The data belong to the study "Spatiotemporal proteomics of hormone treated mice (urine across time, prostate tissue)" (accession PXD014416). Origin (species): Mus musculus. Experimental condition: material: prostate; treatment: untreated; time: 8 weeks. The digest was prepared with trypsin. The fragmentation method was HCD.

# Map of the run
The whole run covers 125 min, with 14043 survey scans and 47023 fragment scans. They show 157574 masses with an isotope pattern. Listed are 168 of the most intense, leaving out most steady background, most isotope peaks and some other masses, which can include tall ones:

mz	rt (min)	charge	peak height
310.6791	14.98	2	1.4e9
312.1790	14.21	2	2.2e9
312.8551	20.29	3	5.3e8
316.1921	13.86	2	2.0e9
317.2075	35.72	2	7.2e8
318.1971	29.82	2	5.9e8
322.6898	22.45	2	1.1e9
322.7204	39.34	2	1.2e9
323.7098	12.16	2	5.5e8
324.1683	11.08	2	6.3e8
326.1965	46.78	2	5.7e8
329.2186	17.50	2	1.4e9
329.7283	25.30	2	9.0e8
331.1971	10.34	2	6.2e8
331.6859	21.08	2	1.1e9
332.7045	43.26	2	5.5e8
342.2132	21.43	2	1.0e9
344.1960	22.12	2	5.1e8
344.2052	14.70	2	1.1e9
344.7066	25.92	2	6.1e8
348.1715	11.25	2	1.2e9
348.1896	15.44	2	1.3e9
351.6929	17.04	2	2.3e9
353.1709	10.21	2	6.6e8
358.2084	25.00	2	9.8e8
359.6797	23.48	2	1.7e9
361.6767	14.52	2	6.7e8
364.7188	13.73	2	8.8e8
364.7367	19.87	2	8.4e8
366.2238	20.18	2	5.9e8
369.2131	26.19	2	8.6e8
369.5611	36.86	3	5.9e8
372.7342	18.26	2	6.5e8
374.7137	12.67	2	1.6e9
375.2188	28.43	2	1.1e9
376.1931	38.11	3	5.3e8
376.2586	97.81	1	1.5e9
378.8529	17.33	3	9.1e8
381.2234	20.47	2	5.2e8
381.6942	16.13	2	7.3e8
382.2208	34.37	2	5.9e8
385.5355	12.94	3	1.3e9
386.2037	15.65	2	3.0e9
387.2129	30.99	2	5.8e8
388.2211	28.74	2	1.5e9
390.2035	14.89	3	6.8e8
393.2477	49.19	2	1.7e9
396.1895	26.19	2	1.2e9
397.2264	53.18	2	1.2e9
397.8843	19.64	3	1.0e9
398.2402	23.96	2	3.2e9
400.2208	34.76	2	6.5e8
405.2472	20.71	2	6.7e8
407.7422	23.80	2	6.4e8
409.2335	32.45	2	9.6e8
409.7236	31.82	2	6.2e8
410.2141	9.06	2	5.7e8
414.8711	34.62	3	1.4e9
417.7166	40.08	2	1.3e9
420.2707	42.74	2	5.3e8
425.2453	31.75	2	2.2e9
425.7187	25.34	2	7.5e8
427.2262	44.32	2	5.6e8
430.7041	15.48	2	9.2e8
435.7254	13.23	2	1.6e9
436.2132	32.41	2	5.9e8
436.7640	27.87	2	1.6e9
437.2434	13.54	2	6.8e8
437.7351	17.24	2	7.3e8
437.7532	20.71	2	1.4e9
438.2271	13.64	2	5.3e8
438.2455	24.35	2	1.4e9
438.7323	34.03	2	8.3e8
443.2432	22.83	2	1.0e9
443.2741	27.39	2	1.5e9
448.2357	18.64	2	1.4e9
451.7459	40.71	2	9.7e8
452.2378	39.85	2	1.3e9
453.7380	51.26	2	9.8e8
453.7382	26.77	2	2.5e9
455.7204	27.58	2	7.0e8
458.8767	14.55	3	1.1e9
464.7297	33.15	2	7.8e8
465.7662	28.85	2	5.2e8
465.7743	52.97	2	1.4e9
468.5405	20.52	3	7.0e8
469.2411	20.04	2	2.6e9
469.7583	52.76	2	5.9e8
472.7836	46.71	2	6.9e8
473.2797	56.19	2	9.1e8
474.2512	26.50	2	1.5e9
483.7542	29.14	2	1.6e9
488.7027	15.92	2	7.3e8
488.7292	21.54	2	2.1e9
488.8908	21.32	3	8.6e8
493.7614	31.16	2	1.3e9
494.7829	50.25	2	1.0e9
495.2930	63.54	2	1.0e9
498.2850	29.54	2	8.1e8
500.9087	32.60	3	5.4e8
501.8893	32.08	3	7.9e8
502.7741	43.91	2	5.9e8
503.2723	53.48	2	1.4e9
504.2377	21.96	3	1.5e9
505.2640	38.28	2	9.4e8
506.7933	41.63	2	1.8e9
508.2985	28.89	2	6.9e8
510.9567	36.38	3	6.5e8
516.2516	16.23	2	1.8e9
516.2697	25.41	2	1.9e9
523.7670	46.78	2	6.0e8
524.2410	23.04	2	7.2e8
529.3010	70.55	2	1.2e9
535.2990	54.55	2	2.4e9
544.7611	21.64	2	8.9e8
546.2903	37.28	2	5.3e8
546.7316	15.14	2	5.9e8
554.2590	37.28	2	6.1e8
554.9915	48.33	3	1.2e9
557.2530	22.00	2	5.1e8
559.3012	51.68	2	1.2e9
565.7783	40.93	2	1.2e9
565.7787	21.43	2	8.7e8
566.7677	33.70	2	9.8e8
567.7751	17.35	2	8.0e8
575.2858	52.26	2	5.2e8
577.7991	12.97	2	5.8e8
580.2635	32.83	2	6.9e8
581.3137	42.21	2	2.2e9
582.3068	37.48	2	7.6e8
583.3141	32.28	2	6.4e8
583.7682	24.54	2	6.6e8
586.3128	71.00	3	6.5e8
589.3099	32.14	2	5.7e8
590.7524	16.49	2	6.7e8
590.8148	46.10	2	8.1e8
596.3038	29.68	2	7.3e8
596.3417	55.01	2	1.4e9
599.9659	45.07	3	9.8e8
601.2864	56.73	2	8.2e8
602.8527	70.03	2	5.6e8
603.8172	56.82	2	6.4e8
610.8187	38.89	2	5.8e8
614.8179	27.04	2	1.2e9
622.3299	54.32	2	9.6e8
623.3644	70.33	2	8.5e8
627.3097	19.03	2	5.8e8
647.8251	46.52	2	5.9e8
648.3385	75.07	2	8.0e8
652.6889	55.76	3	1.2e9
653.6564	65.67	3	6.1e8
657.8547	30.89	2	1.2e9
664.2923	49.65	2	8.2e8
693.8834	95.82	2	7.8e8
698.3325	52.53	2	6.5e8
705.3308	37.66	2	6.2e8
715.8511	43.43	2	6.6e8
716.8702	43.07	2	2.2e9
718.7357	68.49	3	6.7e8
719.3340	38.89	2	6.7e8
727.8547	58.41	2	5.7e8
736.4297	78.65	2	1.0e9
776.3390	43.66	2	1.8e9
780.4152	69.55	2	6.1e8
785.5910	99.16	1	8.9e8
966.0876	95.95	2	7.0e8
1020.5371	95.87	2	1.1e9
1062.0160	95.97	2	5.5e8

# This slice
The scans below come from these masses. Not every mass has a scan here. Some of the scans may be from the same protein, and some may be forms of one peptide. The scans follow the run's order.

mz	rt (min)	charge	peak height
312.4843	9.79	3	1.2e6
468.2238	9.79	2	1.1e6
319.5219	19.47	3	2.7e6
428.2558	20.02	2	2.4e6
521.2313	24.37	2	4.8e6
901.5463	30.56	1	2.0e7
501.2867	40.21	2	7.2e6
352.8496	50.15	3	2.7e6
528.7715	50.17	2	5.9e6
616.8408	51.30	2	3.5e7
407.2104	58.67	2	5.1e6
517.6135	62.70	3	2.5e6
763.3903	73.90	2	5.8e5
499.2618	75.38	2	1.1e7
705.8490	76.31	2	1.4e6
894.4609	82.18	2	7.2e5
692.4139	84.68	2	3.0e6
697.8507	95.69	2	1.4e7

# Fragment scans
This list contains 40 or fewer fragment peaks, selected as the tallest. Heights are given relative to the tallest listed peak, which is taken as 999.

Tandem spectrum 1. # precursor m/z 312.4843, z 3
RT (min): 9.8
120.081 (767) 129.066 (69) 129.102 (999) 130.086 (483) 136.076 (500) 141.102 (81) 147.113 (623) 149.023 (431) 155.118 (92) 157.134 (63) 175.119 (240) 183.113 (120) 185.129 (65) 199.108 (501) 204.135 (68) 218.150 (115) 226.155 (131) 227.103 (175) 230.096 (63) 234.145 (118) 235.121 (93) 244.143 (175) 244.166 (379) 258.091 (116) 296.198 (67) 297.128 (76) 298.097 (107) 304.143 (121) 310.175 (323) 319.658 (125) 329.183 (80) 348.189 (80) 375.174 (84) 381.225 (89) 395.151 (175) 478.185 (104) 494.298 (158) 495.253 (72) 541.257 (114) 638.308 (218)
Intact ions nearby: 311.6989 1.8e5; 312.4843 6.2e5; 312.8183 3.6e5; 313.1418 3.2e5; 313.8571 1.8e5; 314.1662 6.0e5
Fragment annotation:
ion	m/z
y1 +K	147.11
y2 +P	244.17
y3 +H	381.23
y4 +C(+57.02)	541.26
y5 +P	638.31
y5(2+)	319.66
y1-H2O	129.10
y1-NH3	130.09
y2-H2O	226.16
y6-H2O(2+)	375.17
a2	141.10
int(PC(+57.02)H)	395.15
Hits:
1. APEPC(+57.02)HPK (confidence 0.99)
Protein: Cornifin-A (Sprr1a, Q62266) (or a close relative)

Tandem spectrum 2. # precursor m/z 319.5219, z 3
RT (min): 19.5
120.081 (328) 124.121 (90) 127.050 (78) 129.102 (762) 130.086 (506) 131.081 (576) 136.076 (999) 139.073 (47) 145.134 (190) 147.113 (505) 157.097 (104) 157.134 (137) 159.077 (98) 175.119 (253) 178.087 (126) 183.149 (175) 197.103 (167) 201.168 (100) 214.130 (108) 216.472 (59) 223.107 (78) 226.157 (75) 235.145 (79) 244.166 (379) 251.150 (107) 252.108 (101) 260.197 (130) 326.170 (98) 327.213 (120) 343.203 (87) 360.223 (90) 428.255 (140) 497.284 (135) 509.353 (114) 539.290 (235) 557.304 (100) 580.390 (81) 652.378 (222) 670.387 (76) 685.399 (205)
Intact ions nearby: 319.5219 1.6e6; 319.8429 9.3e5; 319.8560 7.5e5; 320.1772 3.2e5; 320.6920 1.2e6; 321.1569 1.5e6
Fragment annotation:
ion	m/z
y1 +K	147.11
y6	685.40
y6(2+)	343.20
b2 +SA	159.08
y1-H2O	129.10
y1-NH3	130.09
a2	131.08
a3	244.17
int(PLD)	326.17
int(LGR)	327.21
Hits:
1. SALGRPLDK (confidence 0.90)
Protein: Programmed cell death 6-interacting protein (Pdcd6ip, Q9WU78)

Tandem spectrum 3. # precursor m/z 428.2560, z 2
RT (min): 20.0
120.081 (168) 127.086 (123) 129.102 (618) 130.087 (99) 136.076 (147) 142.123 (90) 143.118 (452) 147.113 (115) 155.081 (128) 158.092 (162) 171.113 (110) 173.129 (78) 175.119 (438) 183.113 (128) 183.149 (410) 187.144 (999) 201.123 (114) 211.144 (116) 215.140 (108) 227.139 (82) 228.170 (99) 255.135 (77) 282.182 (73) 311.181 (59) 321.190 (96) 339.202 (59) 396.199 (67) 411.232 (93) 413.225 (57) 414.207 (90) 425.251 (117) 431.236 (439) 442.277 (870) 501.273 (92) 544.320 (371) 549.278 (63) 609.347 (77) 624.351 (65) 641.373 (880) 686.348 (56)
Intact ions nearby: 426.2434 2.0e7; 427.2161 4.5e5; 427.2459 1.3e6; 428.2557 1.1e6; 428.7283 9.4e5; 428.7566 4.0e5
Fragment annotation:
ion	m/z
y1 +R	175.12
y3 +QQ	431.24
y4 +I	544.32
y5 +P	641.37
y5(2+)	321.19
b2 +TI	215.14
y1-NH3	158.09
y3-H2O	413.23
y3-NH3	414.21
y5-NH3	624.35
a2	187.14
int(IP-CO)	183.15
int(IP)	211.14
int(PIQ)	339.20
Hits:
1. TIPIQQR (confidence 0.95)
Protein: Utrophin (Utrn, E9Q6R7)

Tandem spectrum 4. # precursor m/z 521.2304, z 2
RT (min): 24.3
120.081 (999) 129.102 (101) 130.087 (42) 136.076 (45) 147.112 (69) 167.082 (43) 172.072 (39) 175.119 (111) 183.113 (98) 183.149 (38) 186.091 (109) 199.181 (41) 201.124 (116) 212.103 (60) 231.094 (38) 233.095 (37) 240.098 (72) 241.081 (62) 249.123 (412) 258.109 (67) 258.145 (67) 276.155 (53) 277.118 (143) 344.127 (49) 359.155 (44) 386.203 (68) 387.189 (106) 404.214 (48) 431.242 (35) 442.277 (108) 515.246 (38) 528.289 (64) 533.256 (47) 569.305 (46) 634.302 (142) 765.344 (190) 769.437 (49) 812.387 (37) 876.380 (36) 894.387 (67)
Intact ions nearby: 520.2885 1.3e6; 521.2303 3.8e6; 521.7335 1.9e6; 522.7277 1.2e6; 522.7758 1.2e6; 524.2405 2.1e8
Fragment annotation:
ion	m/z
y1 +K	147.11
y2 +E	276.16
y3 +Q	404.21
y4 +E	533.26
y5 +T	634.30
y6 +M	765.34
y7 +E	894.39
b2 +FE	277.12
y1-H2O	129.10
y1-NH3	130.09
y2-H2O	258.15
y3-H2O	386.20
y3-NH3	387.19
y4-H2O	515.25
y7-H2O	876.38
a2	249.12
int(MT)	233.10
int(EQ-H2O)	240.10
int(EQ)	258.11
int(TEQ)	359.16
immonium F	120.08
Hits:
1. FEMTEQEK (confidence 0.99)
Protein: Sarcolemmal membrane-associated protein (Slmap, Q3URD3)

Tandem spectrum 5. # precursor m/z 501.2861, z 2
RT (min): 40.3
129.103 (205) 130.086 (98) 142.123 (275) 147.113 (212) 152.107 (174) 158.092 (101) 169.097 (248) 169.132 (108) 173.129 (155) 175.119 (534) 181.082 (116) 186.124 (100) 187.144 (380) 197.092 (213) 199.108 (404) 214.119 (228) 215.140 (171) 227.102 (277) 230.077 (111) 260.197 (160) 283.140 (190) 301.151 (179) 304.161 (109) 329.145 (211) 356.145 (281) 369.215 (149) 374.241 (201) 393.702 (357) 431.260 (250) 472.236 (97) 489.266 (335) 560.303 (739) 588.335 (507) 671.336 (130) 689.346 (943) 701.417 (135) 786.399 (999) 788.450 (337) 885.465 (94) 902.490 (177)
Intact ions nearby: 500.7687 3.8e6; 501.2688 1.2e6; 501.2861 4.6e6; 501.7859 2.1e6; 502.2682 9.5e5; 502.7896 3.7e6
Fragment annotation:
ion	m/z
y1 +K	147.11
y2 +L	260.20
y3 +N	374.24
y4 +D	489.27
y5 +V	588.34
y6 +L	701.42
y7 +S	788.45
y8 +N	902.49
b2 +VN	214.12
b3 +S	301.15
y1-H2O	129.10
y1-NH3	130.09
y4-NH3	472.24
y8-NH3	885.47
b2-NH3	197.09
b3-H2O	283.14
a2	186.12
int(VDN)	329.15
Hits:
1. VNSLVDNLK (confidence 0.99)
Protein: Matrilysin (Mmp7, Q10738)

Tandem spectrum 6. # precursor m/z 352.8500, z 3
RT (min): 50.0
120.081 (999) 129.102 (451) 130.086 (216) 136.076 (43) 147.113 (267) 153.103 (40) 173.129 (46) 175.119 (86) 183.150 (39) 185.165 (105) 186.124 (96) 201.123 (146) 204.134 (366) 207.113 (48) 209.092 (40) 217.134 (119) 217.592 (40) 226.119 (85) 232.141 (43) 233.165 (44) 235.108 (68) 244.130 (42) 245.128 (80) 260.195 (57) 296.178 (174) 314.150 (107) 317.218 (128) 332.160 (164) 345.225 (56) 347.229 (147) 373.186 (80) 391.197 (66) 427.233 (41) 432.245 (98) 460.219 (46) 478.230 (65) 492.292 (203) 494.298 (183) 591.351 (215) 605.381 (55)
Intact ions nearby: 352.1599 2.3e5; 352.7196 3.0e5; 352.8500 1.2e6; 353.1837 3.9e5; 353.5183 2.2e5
Fragment annotation:
ion	m/z
y1 +K	147.11
y2 +G	204.13
y3 +L	317.22
y4 +D	432.25
b2 +DK	244.13
b3 +F	391.20
b4 +S	478.23
y1-H2O	129.10
y1-NH3	130.09
y2-H2O	186.12
b2-H2O	226.12
b3-H2O	373.19
b4-H2O	460.22
int(FS-CO)	207.11
int(FS)	235.11
immonium F	120.08
Hits:
1. DKFSFDLGK (confidence 0.99)
Protein: Peptidyl-prolyl cis-trans isomerase FKBP4 (Fkbp4, P30416)

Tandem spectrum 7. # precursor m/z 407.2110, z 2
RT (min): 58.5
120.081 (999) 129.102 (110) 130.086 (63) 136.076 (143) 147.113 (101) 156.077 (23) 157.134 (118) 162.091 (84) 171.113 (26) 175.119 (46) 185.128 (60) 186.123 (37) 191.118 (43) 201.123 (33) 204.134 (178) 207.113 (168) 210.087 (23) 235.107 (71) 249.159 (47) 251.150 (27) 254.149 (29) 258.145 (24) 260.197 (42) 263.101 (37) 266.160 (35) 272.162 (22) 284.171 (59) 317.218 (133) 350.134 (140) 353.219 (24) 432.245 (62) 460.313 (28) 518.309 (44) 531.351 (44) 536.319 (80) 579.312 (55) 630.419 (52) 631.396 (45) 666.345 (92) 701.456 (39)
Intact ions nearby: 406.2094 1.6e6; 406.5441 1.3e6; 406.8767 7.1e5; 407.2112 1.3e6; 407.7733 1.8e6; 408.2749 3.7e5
Compared with scan 6, this peptide measures about 243.12 Da lighter. The peaks in common include that scan's y1, y2, y3 and y4. Moved by the same mass: scan 6's b4 to 235.11 (b2 here).
Fragment annotation:
ion	m/z
y1 +K	147.11
y2 +G	204.13
y3 +L	317.22
y4 +D	432.25
y5 +F	579.31
y6 +S	666.35
b2 +FS	235.11
y1-H2O	129.10
y1-NH3	130.09
y2-H2O	186.12
a2	207.11
int(LG)	171.11
int(FD)	263.10
int(SFD)	350.13
immonium F	120.08
Hits:
1. FSFDLGK (confidence 0.99)
Protein: Peptidyl-prolyl cis-trans isomerase FKBP4 (Fkbp4, P30416)

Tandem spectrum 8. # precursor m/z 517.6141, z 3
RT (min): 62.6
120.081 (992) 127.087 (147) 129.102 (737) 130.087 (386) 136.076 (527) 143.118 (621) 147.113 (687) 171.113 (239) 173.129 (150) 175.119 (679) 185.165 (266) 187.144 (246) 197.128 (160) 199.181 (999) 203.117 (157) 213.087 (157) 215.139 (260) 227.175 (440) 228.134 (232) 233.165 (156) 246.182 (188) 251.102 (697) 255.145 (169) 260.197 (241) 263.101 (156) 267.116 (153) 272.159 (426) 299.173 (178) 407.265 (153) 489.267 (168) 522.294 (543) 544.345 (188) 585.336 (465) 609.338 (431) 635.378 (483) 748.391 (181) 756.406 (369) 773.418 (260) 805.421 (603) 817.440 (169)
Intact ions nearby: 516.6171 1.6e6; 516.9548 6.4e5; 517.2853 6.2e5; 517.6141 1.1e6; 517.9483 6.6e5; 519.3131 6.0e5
Fragment annotation:
ion	m/z
y1 +R	175.12
y5	585.34
y7 +GY	805.42
b2 +LL	227.18
a2	199.18
immonium Y	136.08
Hits:
1. LLLPDGHGYPEALR (confidence 0.90)
Protein: E3 ubiquitin-protein ligase RNF213 (Rnf213, E9Q555)

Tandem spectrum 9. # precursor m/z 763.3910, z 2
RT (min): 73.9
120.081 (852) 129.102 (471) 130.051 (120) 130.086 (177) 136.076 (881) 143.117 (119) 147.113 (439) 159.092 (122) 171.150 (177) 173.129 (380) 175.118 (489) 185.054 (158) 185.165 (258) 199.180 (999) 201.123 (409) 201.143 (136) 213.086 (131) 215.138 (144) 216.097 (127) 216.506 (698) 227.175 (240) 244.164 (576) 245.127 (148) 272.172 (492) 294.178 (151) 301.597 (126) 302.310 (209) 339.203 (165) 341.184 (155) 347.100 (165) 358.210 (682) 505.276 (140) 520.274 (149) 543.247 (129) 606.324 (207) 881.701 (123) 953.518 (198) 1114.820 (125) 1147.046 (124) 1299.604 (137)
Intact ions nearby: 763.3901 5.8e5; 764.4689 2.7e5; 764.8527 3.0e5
Fragment annotation:
ion	m/z
y1 +K	147.11
y2 +P	244.16
y3 +N	358.21
y4 +F	505.28
y5 +T	606.32
y11	1299.60
b2 +II	227.18
y1-H2O	129.10
y1-NH3	130.09
y3-NH3	341.18
a2	199.18
int(TV-CO)	173.13
int(TV)	201.12
int(DC(+57.02)A)	347.10
immonium F	120.08
Hits:
1. IIDC(+57.02)AFTVTFNPK (confidence 0.99)
Protein: Methionine aminopeptidase 2 (Metap2, O08663)

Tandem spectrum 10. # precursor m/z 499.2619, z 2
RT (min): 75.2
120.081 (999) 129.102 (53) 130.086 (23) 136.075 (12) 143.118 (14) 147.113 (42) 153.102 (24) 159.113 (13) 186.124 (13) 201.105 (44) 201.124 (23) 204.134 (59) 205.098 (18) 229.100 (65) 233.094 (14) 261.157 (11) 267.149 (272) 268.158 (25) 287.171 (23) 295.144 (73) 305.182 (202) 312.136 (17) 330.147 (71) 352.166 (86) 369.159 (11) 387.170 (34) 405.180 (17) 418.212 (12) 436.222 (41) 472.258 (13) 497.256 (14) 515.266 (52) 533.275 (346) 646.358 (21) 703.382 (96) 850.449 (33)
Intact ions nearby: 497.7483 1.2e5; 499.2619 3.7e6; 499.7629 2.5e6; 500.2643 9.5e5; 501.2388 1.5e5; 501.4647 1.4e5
Fragment annotation:
ion	m/z
y1 +K	147.11
y2 +G	204.13
y3 +T	305.18
y4 +M	436.22
y5 +P	533.28
y6 +L	646.36
y7 +G	703.38
y8 +F	850.45
b2 +FF	295.14
b3 +G	352.17
y1-H2O	129.10
y1-NH3	130.09
y2-H2O	186.12
y3-H2O	287.17
y4-H2O	418.21
y5-H2O	515.27
a2	267.15
int(PM-CO)	201.11
int(FG)	205.10
int(PM)	229.10
int(MT)	233.09
int(PMT-H2O)	312.14
int(PMT)	330.15
int(PMTG)	387.17
immonium F	120.08
Hits:
1. FFGLPMTGK (confidence 0.99)
Protein: Matrilysin (Mmp7, Q10738)

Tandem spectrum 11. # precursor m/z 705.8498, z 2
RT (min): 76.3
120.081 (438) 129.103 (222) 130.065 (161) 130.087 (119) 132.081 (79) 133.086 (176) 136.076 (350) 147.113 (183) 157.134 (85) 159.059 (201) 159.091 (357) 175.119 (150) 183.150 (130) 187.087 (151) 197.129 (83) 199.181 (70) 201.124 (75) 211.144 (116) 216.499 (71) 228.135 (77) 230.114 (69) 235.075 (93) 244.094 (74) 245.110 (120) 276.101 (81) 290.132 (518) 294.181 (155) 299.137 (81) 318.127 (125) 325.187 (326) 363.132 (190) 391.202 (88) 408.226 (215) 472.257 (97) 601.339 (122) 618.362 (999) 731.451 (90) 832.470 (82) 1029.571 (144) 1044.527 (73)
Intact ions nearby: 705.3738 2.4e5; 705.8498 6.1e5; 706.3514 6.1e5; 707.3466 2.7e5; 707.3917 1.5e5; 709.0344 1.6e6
Fragment annotation:
ion	m/z
y1 +K	147.11
y2 +F	294.18
y3 +N	408.23
y5 +PL	618.36
y6 +I	731.45
b2 +MW	318.13
y1-H2O	129.10
y1-NH3	130.09
y3-NH3	391.20
y5-NH3	601.34
y9-CH4SO	1029.57
a2	290.13
int(IP-CO)	183.15
int(IP)	211.14
int(LN)	228.14
int(SM(+15.99))	235.08
int(M(+15.99)Q)	276.10
int(PLN)	325.19
int(SM(+15.99)Q)	363.13
int(PLNF)	472.26
immonium F	120.08
immonium W	159.09
Hits:
1. MWSM(+15.99)QIPLNFK (confidence 0.99)
Protein: Matrilysin (Mmp7, Q10738)

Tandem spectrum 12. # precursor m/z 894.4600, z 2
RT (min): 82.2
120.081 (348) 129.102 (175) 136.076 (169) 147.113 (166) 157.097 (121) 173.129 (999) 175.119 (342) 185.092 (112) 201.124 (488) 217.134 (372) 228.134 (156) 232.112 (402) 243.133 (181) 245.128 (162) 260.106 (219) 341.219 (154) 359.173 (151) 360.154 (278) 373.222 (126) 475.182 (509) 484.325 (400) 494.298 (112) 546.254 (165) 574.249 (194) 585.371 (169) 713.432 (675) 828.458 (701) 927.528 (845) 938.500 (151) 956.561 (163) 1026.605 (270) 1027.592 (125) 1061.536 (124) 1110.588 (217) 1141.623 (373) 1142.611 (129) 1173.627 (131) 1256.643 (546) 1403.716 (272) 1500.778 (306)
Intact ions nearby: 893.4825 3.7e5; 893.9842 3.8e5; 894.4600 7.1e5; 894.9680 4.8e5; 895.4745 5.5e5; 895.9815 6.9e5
Fragment annotation:
ion	m/z
y1 +R	175.12
y4 +PVI	484.33
y5 +T	585.37
y6 +Q	713.43
y7 +D	828.46
y8 +V	927.53
y9 +V	1026.61
y10 +D	1141.62
y11 +D	1256.64
y12 +F	1403.72
y13 +P	1500.78
b2 +SL	201.12
a2	173.13
int(SP-CO)	157.10
int(SP)	185.09
int(PF-CO)	217.13
int(PF)	245.13
int(PFD)	360.15
int(PFDD)	475.18
int(PFDDV)	574.25
immonium F	120.08
Hits:
1. SLSPFDDVVDQTPVIR (confidence 0.99)
Protein: E3 ubiquitin-protein ligase RNF213 (Rnf213, E9Q555)

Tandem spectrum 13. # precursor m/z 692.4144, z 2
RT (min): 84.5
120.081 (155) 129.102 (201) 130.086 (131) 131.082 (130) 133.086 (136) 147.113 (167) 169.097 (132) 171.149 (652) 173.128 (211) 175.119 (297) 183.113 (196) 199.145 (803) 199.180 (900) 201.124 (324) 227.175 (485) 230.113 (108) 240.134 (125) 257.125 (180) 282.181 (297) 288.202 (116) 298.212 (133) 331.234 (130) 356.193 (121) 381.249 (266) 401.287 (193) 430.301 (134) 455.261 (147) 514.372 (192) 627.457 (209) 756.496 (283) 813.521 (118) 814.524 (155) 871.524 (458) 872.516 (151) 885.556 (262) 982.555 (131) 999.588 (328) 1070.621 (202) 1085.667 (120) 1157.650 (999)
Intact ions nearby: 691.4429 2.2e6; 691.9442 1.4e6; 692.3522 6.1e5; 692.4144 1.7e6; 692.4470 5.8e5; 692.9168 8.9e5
Fragment annotation:
ion	m/z
y1 +R	175.12
y2 +L	288.20
y3 +L	401.29
y4 +L	514.37
y5 +I	627.46
y6 +E	756.50
y7 +D	871.52
y8 +Q	999.59
y9 +A	1070.62
y10 +S	1157.65
b2 +LL	227.18
y8-NH3	982.56
a2	199.18
int(LS-CO)	173.13
int(LS-H2O)	183.11
int(LS)	201.12
Hits:
1. LLSAQDEILLLR (confidence 0.99)
Protein: Sarcolemmal membrane-associated protein (Slmap, Q3URD3)
Looks chimeric with: VVVTVAGQVVVLAK [z=2] - y1 147.11, b2 199.15, b3 298.21, y3 331.23, y4 430.30, y8 813.52

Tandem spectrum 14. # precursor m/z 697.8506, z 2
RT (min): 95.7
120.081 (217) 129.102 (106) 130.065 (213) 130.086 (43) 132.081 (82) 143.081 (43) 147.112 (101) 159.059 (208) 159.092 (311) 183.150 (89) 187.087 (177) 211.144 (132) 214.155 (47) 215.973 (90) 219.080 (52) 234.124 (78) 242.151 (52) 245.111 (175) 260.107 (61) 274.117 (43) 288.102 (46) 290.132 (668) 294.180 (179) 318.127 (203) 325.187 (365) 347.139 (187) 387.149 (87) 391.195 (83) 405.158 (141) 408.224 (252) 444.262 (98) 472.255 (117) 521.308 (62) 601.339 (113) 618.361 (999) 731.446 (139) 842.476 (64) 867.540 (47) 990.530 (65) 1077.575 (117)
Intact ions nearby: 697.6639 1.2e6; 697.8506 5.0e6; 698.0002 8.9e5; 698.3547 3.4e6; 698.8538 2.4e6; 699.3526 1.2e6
Against scan 11, this peptide measures about 16.00 Da lighter. Recurring here: scan 11's b2, y1, y2, y3, y5 and y6.
Fragment annotation:
ion	m/z
y1 +K	147.11
y2 +F	294.18
y3 +N	408.22
y4 +L	521.31
y5 +P	618.36
y6 +I	731.45
y9 +SMQ	1077.58
b2 +MW	318.13
b3 +S	405.16
y1-H2O	129.10
y1-NH3	130.09
y3-NH3	391.20
y5-NH3	601.34
y7-NH3	842.48
b3-H2O	387.15
a2	290.13
int(IP-CO)	183.15
int(IP)	211.14
int(QI-CO)	214.16
int(SM)	219.08
int(QI)	242.15
int(MQ)	260.11
int(WS)	274.12
int(PLN)	325.19
int(SMQ)	347.14
int(PLNF)	472.26
immonium F	120.08
immonium W	159.09
Hits:
1. MWSMQIPLNFK (confidence 0.99)
Protein: Matrilysin (Mmp7, Q10738)

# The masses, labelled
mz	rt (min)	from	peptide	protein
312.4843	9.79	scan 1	APEPC(+57.02)HPK	Sprr1a (or a close relative)
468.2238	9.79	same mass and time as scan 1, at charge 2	APEPC(+57.02)HPK	Sprr1a (or a close relative)
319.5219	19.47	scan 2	SALGRPLDK	Pdcd6ip
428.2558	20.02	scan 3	TIPIQQR	Utrn
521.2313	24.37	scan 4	FEMTEQEK	Slmap
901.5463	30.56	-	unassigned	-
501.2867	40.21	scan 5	VNSLVDNLK	Mmp7
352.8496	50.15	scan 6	DKFSFDLGK	Fkbp4
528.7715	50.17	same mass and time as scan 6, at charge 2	DKFSFDLGK	Fkbp4
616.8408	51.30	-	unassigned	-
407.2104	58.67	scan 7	FSFDLGK	Fkbp4
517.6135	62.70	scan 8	LLLPDGHGYPEALR	Rnf213
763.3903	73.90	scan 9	IIDC(+57.02)AFTVTFNPK	Metap2
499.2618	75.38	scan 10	FFGLPMTGK	Mmp7
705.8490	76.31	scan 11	MWSM(+15.99)QIPLNFK	Mmp7
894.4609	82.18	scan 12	SLSPFDDVVDQTPVIR	Rnf213
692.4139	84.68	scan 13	LLSAQDEILLLR	Slmap
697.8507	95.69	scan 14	MWSMQIPLNFK	Mmp7

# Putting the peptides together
- Scans 4 and 13: 2 peptides of Sarcolemmal membrane-associated protein (Slmap, Q3URD3). These scans cover residues 594-605 and 785-792 of its 845 residues.
- Scans 5, 10, 11 and 14: 3 peptides of Matrilysin (Mmp7, Q10738). These scans cover residues 52-60, 65-73 and 135-145 of its 264 residues.
- Scans 6 and 7: 2 peptides of Peptidyl-prolyl cis-trans isomerase FKBP4 (Fkbp4, P30416). These scans cover residues 75-83 of its 458 residues.
- Scans 8 and 12: 2 peptides of E3 ubiquitin-protein ligase RNF213 (Rnf213, E9Q555). These scans cover residues 1528-1541 and 4066-4081 of its 5148 residues.